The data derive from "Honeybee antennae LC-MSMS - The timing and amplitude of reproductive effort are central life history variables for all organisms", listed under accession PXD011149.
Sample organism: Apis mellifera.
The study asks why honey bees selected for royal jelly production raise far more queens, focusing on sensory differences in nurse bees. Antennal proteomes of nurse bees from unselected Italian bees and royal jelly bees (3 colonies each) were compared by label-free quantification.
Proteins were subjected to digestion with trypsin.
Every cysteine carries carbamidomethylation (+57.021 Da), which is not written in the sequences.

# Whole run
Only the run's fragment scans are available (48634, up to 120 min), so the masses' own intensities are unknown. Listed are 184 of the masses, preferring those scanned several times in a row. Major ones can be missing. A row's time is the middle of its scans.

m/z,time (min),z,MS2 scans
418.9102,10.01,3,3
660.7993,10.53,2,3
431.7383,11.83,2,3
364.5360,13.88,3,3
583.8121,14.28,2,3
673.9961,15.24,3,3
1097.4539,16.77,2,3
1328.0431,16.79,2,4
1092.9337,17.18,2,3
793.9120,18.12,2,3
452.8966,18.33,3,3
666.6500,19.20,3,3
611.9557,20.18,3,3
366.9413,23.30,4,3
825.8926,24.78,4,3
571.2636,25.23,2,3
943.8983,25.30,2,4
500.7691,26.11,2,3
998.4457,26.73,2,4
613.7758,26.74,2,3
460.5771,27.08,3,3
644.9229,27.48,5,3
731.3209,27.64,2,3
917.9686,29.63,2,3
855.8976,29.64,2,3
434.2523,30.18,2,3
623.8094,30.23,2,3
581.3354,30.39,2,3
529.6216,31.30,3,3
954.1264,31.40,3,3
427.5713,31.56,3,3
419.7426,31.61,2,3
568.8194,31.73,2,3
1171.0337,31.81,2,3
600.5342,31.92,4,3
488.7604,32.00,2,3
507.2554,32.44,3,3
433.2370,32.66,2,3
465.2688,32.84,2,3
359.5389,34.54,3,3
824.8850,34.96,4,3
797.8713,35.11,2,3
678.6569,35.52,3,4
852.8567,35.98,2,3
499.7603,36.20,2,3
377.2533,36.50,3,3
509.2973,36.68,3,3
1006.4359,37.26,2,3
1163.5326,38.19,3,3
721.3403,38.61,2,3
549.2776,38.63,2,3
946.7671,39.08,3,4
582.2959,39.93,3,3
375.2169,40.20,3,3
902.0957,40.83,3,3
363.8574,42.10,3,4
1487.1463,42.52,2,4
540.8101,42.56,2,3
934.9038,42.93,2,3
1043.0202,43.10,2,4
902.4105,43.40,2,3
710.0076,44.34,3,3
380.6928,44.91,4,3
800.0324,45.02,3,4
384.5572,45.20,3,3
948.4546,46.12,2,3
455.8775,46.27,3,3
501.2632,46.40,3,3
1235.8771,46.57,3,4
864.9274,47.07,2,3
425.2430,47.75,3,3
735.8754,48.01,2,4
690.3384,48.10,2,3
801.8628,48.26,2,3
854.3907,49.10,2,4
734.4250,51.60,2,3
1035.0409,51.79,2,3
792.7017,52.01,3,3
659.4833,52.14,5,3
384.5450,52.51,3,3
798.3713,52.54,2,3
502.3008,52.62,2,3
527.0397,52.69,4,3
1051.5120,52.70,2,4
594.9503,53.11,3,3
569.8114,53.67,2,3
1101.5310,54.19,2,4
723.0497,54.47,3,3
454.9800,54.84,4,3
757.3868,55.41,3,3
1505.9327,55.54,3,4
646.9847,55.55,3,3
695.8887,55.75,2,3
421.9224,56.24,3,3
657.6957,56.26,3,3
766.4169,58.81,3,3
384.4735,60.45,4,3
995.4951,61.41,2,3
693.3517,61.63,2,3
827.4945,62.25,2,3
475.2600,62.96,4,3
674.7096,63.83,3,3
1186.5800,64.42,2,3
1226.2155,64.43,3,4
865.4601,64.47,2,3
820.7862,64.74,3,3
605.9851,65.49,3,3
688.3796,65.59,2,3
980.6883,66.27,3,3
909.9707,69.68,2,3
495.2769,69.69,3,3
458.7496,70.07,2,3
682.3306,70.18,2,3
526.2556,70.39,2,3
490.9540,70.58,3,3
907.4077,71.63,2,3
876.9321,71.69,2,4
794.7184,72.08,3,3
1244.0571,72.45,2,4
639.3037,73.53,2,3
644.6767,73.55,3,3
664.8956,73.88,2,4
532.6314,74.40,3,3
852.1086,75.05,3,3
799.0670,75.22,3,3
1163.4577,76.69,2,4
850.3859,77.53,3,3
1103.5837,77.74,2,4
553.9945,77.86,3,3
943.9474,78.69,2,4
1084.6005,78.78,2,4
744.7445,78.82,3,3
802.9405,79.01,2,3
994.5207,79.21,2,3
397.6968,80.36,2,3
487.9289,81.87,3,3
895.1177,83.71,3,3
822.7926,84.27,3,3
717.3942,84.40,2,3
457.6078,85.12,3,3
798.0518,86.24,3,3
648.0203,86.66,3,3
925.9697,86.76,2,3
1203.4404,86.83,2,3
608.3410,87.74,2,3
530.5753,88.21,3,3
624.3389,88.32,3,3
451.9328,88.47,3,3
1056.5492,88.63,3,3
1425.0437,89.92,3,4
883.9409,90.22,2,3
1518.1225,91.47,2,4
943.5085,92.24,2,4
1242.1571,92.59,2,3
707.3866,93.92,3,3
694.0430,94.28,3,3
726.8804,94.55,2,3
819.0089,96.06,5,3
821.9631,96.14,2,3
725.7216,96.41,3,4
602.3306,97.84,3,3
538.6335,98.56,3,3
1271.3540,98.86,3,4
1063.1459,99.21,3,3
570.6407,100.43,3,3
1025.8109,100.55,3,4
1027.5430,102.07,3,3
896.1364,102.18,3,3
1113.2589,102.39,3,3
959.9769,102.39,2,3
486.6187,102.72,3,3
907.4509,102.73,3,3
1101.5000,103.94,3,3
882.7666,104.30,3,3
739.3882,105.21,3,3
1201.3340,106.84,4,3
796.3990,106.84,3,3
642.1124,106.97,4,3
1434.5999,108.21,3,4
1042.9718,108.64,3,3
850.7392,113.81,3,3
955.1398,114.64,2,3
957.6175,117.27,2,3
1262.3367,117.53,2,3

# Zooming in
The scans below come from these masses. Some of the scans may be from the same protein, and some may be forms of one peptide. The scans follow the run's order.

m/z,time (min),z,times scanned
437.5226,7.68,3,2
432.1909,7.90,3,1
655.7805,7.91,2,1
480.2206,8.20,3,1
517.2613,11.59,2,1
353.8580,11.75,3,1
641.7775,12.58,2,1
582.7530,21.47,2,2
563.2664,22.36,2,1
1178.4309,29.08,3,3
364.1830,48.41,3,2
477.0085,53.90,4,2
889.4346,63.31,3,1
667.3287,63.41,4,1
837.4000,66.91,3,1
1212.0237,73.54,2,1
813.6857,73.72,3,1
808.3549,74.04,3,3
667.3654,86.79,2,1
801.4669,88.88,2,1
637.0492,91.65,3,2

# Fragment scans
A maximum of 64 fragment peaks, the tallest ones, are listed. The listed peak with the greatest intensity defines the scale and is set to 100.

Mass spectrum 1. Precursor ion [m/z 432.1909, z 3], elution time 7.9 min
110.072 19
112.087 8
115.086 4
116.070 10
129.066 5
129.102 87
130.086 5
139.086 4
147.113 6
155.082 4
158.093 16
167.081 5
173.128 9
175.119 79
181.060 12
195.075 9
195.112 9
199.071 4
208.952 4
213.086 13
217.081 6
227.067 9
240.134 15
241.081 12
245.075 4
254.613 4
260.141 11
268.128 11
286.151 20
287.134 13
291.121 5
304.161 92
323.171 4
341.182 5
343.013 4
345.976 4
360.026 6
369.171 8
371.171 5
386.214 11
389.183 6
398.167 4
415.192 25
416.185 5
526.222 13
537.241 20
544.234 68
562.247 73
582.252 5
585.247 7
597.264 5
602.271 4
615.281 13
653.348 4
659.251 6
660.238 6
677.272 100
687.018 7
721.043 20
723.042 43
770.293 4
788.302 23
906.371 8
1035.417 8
Assignment: MKETQDEEER (confidence 0.99)
Interpreted peaks:
112.087,immonium R-NH3
158.093,y1-NH3
175.119,y1
217.081,int(DE-CO)
227.067,int(DE-H2O)
245.075,int(DE)
260.141,b2
286.151,y2-H2O
287.134,y2-NH3
304.161,y2
371.171,b3-H2O
389.183,b3
415.192,y3-H2O
544.234,y4-H2O
562.247,y4
582.252,y9++
659.251,y5-H2O
660.238,y5-NH3
677.272,y5
788.302,y6-NH3
906.371,y7
1035.417,y8

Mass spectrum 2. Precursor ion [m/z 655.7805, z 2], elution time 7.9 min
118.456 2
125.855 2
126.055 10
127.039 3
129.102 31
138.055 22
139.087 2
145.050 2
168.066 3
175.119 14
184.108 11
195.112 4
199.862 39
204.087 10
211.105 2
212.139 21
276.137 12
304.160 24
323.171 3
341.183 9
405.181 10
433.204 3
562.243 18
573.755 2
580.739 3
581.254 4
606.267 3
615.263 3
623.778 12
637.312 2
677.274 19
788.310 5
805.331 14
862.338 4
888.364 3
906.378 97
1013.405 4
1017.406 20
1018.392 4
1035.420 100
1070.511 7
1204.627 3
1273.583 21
Against scan 1, this peptide measures about 16.00 Da heavier. Shared peaks include scan 1's y1, y2, y4, y5, y7 and y8. Moved by the same mass: scan 1's b2 to 276.137, b3 to 405.181.
Assignment: M[Oxidation]KETQDEEER (confidence 0.99)
Interpreted peaks:
175.119,y1
212.139,b2-CH4SO
276.137,b2
304.160,y2
341.183,b3-CH4SO
405.181,b3
433.204,y3
562.243,y4
623.778,precursor-CH4SO++
677.274,y5
788.310,y6-NH3
805.331,y6
888.364,y7-H2O
906.378,y7
1017.406,y8-H2O
1018.392,y8-NH3
1035.420,y8

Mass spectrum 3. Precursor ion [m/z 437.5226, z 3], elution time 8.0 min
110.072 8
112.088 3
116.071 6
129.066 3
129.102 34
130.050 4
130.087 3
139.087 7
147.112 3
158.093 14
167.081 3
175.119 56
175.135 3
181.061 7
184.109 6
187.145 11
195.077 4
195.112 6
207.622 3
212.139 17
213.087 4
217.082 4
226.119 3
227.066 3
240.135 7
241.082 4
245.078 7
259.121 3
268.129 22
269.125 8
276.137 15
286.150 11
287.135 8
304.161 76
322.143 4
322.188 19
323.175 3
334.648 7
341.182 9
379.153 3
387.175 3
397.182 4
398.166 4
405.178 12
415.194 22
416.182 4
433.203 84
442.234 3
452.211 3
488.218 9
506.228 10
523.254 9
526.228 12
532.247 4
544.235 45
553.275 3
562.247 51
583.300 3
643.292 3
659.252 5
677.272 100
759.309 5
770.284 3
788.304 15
The same neutral mass as scan 2, in a different charge state and at about the same time. The peaks in common include that scan's b2, b3, y1, y2, y3, y4 and y5.
Assignment: M[Oxidation]KETQDEEER (confidence 0.99)
Interpreted peaks:
112.088,immonium R-NH3
158.093,y1-NH3
175.119,y1
212.139,b2-CH4SO
217.082,int(DE-CO)
227.066,int(DE-H2O)
245.078,int(DE)
276.137,b2
286.150,y2-H2O
287.135,y2-NH3
304.161,y2
341.182,b3-CH4SO
405.178,b3
415.194,y3-H2O
433.203,y3
488.218,b4-H2O
506.228,b4
544.235,y4-H2O
562.247,y4
677.272,y5
788.304,y6-NH3

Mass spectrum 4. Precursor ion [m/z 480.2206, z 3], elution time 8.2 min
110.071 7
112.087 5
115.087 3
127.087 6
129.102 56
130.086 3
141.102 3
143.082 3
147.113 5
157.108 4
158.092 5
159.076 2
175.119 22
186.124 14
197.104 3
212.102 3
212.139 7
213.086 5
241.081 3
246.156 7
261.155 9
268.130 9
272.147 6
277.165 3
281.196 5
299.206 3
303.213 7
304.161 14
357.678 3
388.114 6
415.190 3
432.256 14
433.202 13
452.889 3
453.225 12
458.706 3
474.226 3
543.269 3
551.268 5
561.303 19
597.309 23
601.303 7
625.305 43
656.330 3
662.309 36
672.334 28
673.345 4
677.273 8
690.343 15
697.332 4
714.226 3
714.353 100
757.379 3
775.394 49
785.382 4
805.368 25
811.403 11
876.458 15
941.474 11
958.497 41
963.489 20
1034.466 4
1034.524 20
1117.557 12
Relative to scan 2, the neutral mass is about 128.09 Da heavier. Moved by the same mass: scan 2's y1 to 303.213 (y2 here), y2 to 432.256 (y3 here), y3 to 561.303 (y4 here), y4 to 690.343 (y5 here), y5 to 805.368 (y6 here).
Assignment: M[Oxidation]KETQDEEERK (confidence 0.98)
Interpreted peaks:
112.087,immonium R-NH3
129.102,y1-H2O
130.086,y1-NH3
147.113,y1
212.139,b2-CH4SO
272.147,y4-H2O++
303.213,y2
432.256,y3
458.706,y7-NH3++
561.303,y4
672.334,y5-H2O
690.343,y5
805.368,y6
1034.466,y8

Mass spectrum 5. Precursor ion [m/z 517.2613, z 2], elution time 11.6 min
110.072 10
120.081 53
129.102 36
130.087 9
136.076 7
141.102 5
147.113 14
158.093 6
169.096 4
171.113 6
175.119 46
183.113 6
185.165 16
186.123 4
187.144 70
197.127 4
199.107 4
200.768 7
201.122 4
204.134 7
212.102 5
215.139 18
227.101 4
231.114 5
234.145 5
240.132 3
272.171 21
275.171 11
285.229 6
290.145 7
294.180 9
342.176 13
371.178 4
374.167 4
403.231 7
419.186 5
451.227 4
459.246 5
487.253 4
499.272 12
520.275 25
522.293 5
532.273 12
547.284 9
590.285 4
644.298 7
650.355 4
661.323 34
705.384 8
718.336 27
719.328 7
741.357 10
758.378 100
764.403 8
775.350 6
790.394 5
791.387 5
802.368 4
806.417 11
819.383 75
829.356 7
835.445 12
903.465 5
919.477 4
Assignment: TLTGEEVER (confidence 0.95)
Interpreted peaks:
158.093,y1-NH3
175.119,y1
187.144,a2
197.127,b2-H2O
215.139,b2
403.231,y3
532.273,y4
718.336,y6
819.383,y7

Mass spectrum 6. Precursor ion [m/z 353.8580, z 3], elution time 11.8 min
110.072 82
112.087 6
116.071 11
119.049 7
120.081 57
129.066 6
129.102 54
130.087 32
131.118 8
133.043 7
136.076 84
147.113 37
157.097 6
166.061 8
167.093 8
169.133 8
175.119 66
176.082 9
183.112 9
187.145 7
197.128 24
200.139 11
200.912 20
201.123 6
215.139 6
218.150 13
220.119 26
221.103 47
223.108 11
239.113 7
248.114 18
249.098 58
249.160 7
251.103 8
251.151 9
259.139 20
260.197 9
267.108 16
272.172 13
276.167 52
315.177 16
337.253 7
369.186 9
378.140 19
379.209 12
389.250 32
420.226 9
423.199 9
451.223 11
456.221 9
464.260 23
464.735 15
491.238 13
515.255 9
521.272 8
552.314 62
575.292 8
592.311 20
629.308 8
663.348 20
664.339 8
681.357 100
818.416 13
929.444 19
Assignment: LQHEYITR (confidence 0.99)
Interpreted peaks:
110.072,immonium H
112.087,immonium R-NH3
136.076,immonium Y
175.119,y1
187.145,int(IT-CO)
197.128,int(IT-H2O)
215.139,int(IT)
239.113,int(HE-CO)
249.098,int(HE-H2O)
259.139,y2-NH3
267.108,int(HE)
276.167,y2
379.209,b3
389.250,y3
464.735,y7-H2O++
552.314,y4
663.348,y5-H2O
681.357,y5
818.416,y6
929.444,y7-NH3

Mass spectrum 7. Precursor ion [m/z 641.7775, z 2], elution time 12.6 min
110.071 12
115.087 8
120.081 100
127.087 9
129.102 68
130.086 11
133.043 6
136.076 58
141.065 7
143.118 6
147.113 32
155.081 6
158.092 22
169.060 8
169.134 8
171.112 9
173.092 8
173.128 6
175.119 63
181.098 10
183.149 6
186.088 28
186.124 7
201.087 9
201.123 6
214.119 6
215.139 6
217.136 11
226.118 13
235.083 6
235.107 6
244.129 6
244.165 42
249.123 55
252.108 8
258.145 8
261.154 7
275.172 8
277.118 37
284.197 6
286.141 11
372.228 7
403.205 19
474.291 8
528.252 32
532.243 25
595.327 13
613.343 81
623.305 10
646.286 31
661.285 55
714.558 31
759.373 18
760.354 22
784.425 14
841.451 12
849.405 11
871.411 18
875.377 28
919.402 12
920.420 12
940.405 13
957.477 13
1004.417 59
Assignment: AEYCLENNNR (confidence 0.90)
Interpreted peaks:
133.043,immonium C(cam)
136.076,immonium Y
158.092,y1-NH3
173.092,a2
175.119,y1
201.087,b2
403.205,y3
646.286,y5
759.373,y6
919.402,y7

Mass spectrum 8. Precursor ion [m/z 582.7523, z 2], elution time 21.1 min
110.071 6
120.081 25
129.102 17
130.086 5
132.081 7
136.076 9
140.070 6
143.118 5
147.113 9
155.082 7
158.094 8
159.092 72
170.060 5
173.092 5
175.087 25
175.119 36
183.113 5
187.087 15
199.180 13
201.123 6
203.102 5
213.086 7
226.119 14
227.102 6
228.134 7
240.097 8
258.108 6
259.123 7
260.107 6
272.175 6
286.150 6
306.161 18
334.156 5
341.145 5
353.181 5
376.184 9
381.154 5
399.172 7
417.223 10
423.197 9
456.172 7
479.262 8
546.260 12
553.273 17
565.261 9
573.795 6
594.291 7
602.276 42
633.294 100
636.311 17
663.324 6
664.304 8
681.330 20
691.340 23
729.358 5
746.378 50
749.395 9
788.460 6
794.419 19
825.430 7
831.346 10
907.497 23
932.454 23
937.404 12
Assignment: FWNDPENDK (confidence 0.95)
Interpreted peaks:
120.081,immonium F
129.102,y1-H2O
130.086,y1-NH3
147.113,y1
159.092,immonium W
306.161,a2
334.156,b2
341.145,int(PEN)
376.184,y3
456.172,int(NDPE)
602.276,y5
831.346,y7
Further peaks fit a co-eluting peptide: QELLQSYQR [z=2] - y1 175.119, b2 258.108, y4 553.273, y5 681.330, y6 794.419, y7 907.497

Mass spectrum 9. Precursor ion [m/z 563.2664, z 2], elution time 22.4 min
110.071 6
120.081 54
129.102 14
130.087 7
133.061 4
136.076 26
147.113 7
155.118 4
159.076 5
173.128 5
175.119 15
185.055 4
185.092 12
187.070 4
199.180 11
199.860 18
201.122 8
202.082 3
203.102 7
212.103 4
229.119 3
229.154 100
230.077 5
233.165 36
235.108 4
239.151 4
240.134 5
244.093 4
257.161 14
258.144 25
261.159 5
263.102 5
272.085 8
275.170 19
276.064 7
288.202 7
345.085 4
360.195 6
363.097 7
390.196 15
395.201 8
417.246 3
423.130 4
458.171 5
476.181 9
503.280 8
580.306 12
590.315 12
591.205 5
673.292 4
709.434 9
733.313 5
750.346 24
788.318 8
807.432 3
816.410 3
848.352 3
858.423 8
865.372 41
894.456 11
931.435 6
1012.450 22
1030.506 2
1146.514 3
Assignment: IFDCSLDQK (confidence 0.99)
Interpreted peaks:
120.081,immonium F
129.102,y1-H2O
130.087,y1-NH3
147.113,y1
233.165,a2
257.161,y2-H2O
258.144,y2-NH3
261.159,b2
275.170,y2
345.085,int(DCS-H2O)
363.097,int(DCS)
390.196,y3
476.181,int(DCSL)
503.280,y4
590.315,y5
733.313,y6-NH3
750.346,y6
848.352,y7-NH3
865.372,y7
1012.450,y8

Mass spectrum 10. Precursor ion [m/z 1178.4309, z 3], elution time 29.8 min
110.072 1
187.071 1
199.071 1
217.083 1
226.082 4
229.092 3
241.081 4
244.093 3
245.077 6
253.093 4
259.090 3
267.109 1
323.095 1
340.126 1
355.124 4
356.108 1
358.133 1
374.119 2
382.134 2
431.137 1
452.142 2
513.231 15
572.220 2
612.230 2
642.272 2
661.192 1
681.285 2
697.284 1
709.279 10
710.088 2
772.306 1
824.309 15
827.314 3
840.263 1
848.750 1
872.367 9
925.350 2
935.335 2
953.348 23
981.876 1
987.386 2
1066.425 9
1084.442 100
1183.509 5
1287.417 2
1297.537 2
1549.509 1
Assignment: ENEDNKDDDDDEDADEEENNVPDTEEHDEL (confidence 0.90)
Interpreted peaks:
110.072,immonium H
187.071,int(DA)
199.071,int(DT-H2O)
217.083,int(DT)
226.082,b2-H2O
229.092,int(NN)
241.081,int(EE-H2O)
244.093,b2
245.077,int(ED)
253.093,int(HD)
259.090,int(EE)
267.109,int(EH)
340.126,int(ENN-H2O)
355.124,b3-H2O
356.108,b3-NH3
358.133,int(ENN)
374.119,int(DEE)
382.134,int(EHD)
431.137,int(DEDA)
513.231,y4
572.220,int(PDTEE)
642.272,y5
709.279,int(PDTEEH)
827.314,b7-H2O
872.367,y7
987.386,y8
1066.425,y9-H2O
1084.442,y9
1183.509,y10
1287.417,b11-H2O
1297.537,y11
1549.509,b13

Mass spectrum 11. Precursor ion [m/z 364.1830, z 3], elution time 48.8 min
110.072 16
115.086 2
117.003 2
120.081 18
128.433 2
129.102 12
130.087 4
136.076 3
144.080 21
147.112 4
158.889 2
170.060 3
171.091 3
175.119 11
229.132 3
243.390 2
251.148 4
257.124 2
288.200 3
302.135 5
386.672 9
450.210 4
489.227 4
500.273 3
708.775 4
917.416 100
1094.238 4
Assignment: none found

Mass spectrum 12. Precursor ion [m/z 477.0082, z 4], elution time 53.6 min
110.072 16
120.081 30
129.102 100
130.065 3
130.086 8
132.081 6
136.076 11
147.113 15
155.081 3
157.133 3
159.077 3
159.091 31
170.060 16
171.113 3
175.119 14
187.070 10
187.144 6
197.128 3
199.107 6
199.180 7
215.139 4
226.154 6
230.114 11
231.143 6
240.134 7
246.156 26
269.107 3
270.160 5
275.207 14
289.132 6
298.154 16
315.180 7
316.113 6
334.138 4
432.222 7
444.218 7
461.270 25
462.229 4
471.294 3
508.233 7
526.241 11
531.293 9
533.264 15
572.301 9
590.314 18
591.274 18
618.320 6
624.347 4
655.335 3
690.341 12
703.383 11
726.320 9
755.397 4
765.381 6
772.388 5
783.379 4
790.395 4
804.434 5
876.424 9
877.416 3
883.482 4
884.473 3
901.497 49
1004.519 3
Assignment: KFGEEVWKPTLEGEKK (confidence 0.99)
Interpreted peaks:
120.081,immonium F
129.102,y1-H2O
130.086,y1-NH3
147.113,y1
159.091,immonium W
231.143,y4++
275.207,y2
315.180,b3-H2O
316.113,int(GEE)
334.138,int(FGE)
444.218,b4-H2O
461.270,y4
462.229,b4
572.301,y5-H2O
590.314,y5
591.274,b5
690.341,b6
876.424,b7
883.482,y8-H2O
884.473,y8-NH3
901.497,y8
1004.519,b8

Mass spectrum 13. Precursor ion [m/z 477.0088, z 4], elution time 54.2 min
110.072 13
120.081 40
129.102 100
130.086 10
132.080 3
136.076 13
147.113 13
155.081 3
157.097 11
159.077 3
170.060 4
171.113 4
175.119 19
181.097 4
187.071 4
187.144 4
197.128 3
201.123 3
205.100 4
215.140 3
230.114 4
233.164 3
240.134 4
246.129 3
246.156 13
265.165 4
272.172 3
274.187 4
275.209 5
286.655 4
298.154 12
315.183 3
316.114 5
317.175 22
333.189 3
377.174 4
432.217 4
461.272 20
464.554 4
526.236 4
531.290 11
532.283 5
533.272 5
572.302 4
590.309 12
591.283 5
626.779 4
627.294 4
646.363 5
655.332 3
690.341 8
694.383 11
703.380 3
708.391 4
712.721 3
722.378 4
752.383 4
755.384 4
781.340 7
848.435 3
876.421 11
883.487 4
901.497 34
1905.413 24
Same precursor as scan 12. Recurring here: that scan's b5, b6, b7, y1, y2, y4, y5 and y8.
Assignment: KFGEEVWKPTLEGEKK (confidence 0.99)
Interpreted peaks:
120.081,immonium F
129.102,y1-H2O
130.086,y1-NH3
147.113,y1
275.209,y2
286.655,y5-H2O++
315.183,b3-H2O
316.114,int(GEE)
333.189,b3
461.272,y4
572.302,y5-H2O
590.309,y5
591.283,b5
627.294,int(PTLEGE)
690.341,b6
876.421,b7
883.487,y8-H2O
901.497,y8

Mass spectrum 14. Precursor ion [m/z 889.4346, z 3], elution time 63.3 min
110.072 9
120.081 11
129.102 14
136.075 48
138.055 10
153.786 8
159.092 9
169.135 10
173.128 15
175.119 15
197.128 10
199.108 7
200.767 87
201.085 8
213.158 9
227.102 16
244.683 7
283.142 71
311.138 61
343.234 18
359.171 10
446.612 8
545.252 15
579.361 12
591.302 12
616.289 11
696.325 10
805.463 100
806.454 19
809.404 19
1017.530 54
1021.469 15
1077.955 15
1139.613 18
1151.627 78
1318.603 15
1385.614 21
Assignment: GPWIHPEIDNPEYTPDPELYKR (confidence 0.60); alternatively none of these (confidence 0.40)
Interpreted peaks:
110.072,immonium H
136.075,immonium Y
159.092,immonium W
175.119,y1
579.361,y4
591.302,b5
805.463,y6
1017.530,y8

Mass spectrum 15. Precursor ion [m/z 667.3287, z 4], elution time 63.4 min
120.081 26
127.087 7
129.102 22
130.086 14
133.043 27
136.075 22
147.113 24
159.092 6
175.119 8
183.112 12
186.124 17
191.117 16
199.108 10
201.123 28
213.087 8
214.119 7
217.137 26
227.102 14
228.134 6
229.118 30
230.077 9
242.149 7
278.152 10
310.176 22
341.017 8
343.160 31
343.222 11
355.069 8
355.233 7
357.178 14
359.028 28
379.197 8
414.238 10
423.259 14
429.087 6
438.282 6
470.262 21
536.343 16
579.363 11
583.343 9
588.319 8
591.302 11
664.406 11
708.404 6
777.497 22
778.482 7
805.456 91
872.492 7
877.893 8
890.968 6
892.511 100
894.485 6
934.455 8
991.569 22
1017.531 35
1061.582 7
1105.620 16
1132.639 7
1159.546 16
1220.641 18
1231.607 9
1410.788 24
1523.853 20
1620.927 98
Assignment: GPWIHPEIDNPEYTPDPELYKR (confidence 0.90)
Interpreted peaks:
127.087,a2
136.075,immonium Y
159.092,immonium W
175.119,y1
579.363,y4
591.302,b5
708.404,y5
805.456,y6
1017.531,y8
1159.546,b10

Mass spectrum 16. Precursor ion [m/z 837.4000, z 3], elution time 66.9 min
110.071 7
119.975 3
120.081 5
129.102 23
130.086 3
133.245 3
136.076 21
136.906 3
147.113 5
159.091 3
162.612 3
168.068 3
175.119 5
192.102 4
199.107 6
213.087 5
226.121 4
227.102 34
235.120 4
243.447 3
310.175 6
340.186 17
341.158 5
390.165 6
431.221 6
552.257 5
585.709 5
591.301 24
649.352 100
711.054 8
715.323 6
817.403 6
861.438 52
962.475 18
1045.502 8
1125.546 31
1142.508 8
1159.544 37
Relative to scan 15, the neutral mass is about 156.11 Da lighter. The peaks in common include scan 15's b5 and b10. Moved by the same mass: that scan's y6 to 649.352 (y5 here), y8 to 861.438 (y7 here).
Assignment: GPWIHPEIDNPEYTPDPELYK (confidence 0.99)
Interpreted peaks:
110.071,immonium H
129.102,y1-H2O
130.086,y1-NH3
136.076,immonium Y
147.113,y1
159.091,immonium W
199.107,int(TP)
213.087,int(PD)
227.102,int(PE)
235.120,int(HP)
310.175,y2
340.186,int(PEI)
341.158,b3
390.165,int(PEY)
431.221,y7++
591.301,b5
649.352,y5
715.323,int(PDPELY)
817.403,b7
861.438,y7
962.475,y8
1045.502,b9
1125.546,y9
1142.508,b10-NH3
1159.544,b10

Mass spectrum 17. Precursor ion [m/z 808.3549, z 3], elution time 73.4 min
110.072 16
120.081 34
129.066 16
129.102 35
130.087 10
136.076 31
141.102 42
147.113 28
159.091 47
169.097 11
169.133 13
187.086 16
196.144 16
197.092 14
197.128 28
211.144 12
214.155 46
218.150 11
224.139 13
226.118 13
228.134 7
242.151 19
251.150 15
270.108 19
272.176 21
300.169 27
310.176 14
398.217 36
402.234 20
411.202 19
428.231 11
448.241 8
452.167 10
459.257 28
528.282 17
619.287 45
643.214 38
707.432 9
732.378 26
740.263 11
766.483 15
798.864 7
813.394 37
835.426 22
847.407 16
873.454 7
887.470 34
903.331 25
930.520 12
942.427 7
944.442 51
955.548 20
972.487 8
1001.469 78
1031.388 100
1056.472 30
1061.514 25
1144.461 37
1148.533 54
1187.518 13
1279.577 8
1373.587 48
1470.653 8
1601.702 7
Assignment: DMHGDSPYQIMFGPDICGPGTK (confidence 0.99)
Interpreted peaks:
110.072,immonium H
120.081,immonium F
129.102,y1-H2O
130.087,y1-NH3
136.076,immonium Y
147.113,y1
214.155,int(QI-CO)
242.151,int(QI)
270.108,int(GPD)
402.234,y4
452.167,b8++
459.257,y5
619.287,y6
643.214,b6
732.378,y7
740.263,b7
847.407,y8
903.331,b8
944.442,y9
1001.469,y10
1031.388,b9
1144.461,b10
1148.533,y11
1279.577,y12

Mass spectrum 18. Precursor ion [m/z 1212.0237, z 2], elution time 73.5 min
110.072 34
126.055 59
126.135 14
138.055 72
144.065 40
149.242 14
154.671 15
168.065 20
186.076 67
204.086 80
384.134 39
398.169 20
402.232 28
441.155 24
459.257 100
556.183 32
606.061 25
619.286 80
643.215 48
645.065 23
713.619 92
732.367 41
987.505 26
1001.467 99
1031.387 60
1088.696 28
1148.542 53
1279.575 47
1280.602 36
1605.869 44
Same neutral mass as scan 17, in a different charge state and at about the same time. The peaks in common include that scan's b9, y4, y5, y6, y7, y10, y11 and y12.
Assignment: DMHGDSPYQIMFGPDICGPGTK (confidence 0.99)
Interpreted peaks:
110.072,immonium H
384.134,b3
402.232,y4
441.155,b4
459.257,y5
556.183,b5
619.286,y6
643.215,b6
732.367,y7
1001.467,y10
1031.387,b9
1148.542,y11
1279.575,y12

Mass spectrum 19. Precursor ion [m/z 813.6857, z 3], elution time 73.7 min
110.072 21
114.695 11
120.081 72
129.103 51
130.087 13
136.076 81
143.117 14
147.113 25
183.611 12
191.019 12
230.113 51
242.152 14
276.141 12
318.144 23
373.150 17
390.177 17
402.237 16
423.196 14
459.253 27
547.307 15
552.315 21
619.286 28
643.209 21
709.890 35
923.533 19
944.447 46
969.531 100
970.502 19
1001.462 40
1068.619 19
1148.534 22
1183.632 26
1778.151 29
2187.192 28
Against scan 17, the neutral mass is about 15.99 Da heavier. Shared peaks include that scan's b6, y1, y4, y5, y6, y9, y10 and y11.
Assignment: DMHGDSPYQIM[Oxidation]FGPDICGPGTK (confidence 0.85); alternatively none of these (confidence 0.15)
Interpreted peaks:
110.072,immonium H
120.081,immonium F
129.103,y1-H2O
130.087,y1-NH3
136.076,immonium Y
147.113,y1
402.237,y4
459.253,y5
619.286,y6
643.209,b6
944.447,y9
1001.462,y10
1148.534,y11

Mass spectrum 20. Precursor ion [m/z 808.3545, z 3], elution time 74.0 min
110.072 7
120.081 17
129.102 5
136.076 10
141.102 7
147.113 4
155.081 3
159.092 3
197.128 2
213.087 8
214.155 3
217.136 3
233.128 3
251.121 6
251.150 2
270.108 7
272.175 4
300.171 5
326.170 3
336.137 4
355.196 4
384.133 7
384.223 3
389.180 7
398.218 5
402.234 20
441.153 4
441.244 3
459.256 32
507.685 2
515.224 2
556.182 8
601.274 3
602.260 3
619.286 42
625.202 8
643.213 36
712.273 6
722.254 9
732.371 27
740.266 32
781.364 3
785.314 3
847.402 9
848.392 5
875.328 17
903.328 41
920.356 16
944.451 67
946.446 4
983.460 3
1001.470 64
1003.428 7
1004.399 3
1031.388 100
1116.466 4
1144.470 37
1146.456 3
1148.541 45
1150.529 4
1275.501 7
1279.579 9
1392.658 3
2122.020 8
The same precursor as scan 17. Recurring here: scan 17's y5, y6, y7, y8, y9, y10, y11 and y12.
Assignment: DMHGDSPYQIMFGPDICGPGTK (confidence 0.99)
Interpreted peaks:
110.072,immonium H
120.081,immonium F
129.102,y1-H2O
136.076,immonium Y
147.113,y1
155.081,int(GP)
213.087,int(PD)
270.108,int(GPD)
326.170,int(PDI)
336.137,int(MFG)
384.133,b3
384.223,y4-H2O
389.180,int(PYQ)
402.234,y4
441.153,b4
441.244,y5-H2O
459.256,y5
507.685,b9-NH3++
556.182,b5
601.274,y6-H2O
602.260,y6-NH3
619.286,y6
625.202,b6-H2O
643.213,b6
712.273,a7
722.254,b7-H2O
732.371,y7
740.266,b7
847.402,y8
903.328,b8
944.451,y9
983.460,y10-H2O
1001.470,y10
1031.388,b9
1144.470,b10
1148.541,y11
1275.501,b11
1279.579,y12
1392.658,y13

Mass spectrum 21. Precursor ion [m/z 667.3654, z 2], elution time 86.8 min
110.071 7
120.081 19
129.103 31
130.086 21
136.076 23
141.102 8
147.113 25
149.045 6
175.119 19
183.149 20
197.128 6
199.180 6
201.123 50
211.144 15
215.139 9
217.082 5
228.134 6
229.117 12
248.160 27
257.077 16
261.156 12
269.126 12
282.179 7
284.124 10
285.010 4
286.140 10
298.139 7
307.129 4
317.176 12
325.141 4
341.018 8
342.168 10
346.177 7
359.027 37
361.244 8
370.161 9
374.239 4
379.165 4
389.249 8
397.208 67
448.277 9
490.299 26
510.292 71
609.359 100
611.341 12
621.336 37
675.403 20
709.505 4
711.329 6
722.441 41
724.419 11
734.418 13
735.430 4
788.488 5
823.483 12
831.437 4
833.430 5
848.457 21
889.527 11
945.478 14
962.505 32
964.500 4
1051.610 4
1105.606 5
Assignment: DLSETITSLINK (confidence 0.99)
Interpreted peaks:
129.103,y1-H2O
130.086,y1-NH3
147.113,y1
201.123,a2
229.117,b2
261.156,y2
298.139,b3-H2O
374.239,y3
675.403,y6
788.488,y7
889.527,y8
1105.606,y10

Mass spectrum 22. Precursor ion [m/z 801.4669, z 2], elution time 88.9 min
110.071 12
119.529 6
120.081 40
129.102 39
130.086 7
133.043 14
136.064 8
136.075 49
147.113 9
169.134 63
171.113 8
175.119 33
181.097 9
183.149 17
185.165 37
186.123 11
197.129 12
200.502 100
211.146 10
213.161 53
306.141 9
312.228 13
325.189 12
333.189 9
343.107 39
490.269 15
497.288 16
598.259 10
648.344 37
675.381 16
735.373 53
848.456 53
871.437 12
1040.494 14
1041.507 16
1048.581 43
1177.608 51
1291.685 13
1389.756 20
Assignment: IVVLESLLSPTQFR (confidence 0.99)
Interpreted peaks:
120.081,immonium F
175.119,y1
185.165,a2
213.161,b2
312.228,b3
648.344,y5
735.373,y6
848.456,y7
1048.581,y9
1177.608,y10
1389.756,y12

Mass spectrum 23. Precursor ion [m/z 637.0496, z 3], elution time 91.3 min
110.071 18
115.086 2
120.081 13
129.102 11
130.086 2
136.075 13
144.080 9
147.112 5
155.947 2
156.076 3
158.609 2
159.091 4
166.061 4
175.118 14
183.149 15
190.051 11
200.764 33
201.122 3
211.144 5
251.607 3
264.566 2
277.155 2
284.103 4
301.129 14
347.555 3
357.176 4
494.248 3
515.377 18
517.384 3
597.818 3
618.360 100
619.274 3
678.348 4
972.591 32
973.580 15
Assignment: unassigned

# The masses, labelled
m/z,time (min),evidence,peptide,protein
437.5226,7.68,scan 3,M[Oxidation]KETQDEEER,Calreticulin (A0A7M7GLV6)
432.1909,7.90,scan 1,MKETQDEEER,Calreticulin (A0A7M7GLV6)
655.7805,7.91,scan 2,M[Oxidation]KETQDEEER,Calreticulin (A0A7M7GLV6)
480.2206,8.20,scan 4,M[Oxidation]KETQDEEERK,Calreticulin (A0A7M7GLV6)
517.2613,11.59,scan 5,TLTGEEVER,Phosphatidylinositol 5-phosphate 4-kinase type-2 beta isoform X1 (A0A7M7GS85)
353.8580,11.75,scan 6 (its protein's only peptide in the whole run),LQHEYITR,NADH dehydrogenase [ubiquinone] 1 beta subcomplex subunit 4 (A0A7M7FYH4) (rests on one peptide)
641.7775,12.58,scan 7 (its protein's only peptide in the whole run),AEYCLENNNR,RNA polymerase II-associated protein 3 isoform X1 (A0A7M7MUX0) (rests on one peptide)
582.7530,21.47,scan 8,FWNDPENDK,Calreticulin (A0A7M7GLV6)
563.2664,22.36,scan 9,IFDCSLDQK,Calreticulin (A0A7M7GLV6)
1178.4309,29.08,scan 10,ENEDNKDDDDDEDADEEENNVPDTEEHDEL,Calreticulin (A0A7M7GLV6)
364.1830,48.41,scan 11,not assigned,-
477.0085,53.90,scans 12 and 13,KFGEEVWKPTLEGEKK,Calreticulin (A0A7M7GLV6)
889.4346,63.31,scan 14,GPWIHPEIDNPEYTPDPELYKR (uncertain),"Calreticulin (A0A7M7GLV6), if the peptide is right"
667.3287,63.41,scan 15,GPWIHPEIDNPEYTPDPELYKR,Calreticulin (A0A7M7GLV6)
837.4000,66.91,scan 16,GPWIHPEIDNPEYTPDPELYK,Calreticulin (A0A7M7GLV6)
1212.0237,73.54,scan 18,DMHGDSPYQIMFGPDICGPGTK,Calreticulin (A0A7M7GLV6)
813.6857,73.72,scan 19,DMHGDSPYQIM[Oxidation]FGPDICGPGTK,Calreticulin (A0A7M7GLV6)
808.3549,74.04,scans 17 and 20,DMHGDSPYQIMFGPDICGPGTK,Calreticulin (A0A7M7GLV6)
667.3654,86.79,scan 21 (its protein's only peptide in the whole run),DLSETITSLINK,Choline transporter-like protein 1 isoform X1 (A0A7M7MQ31) (rests on one peptide)
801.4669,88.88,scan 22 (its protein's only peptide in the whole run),IVVLESLLSPTQFR,Actin-related protein 10 isoform X1 (A0A7M7R6N5) (rests on one peptide)
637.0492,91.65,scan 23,not assigned,-

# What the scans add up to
- Scans 1, 2, 3, 4, 8, 9, 10, 12, 13, 15, 16, 17, 18, 19 and 20: 9 peptides of Calreticulin (409165, A0A7M7GLV6). These scans cover residues 55-63, 111-141, 286-307, 340-366 and 374-403 of its 403 residues. Scan 14 may belong here too.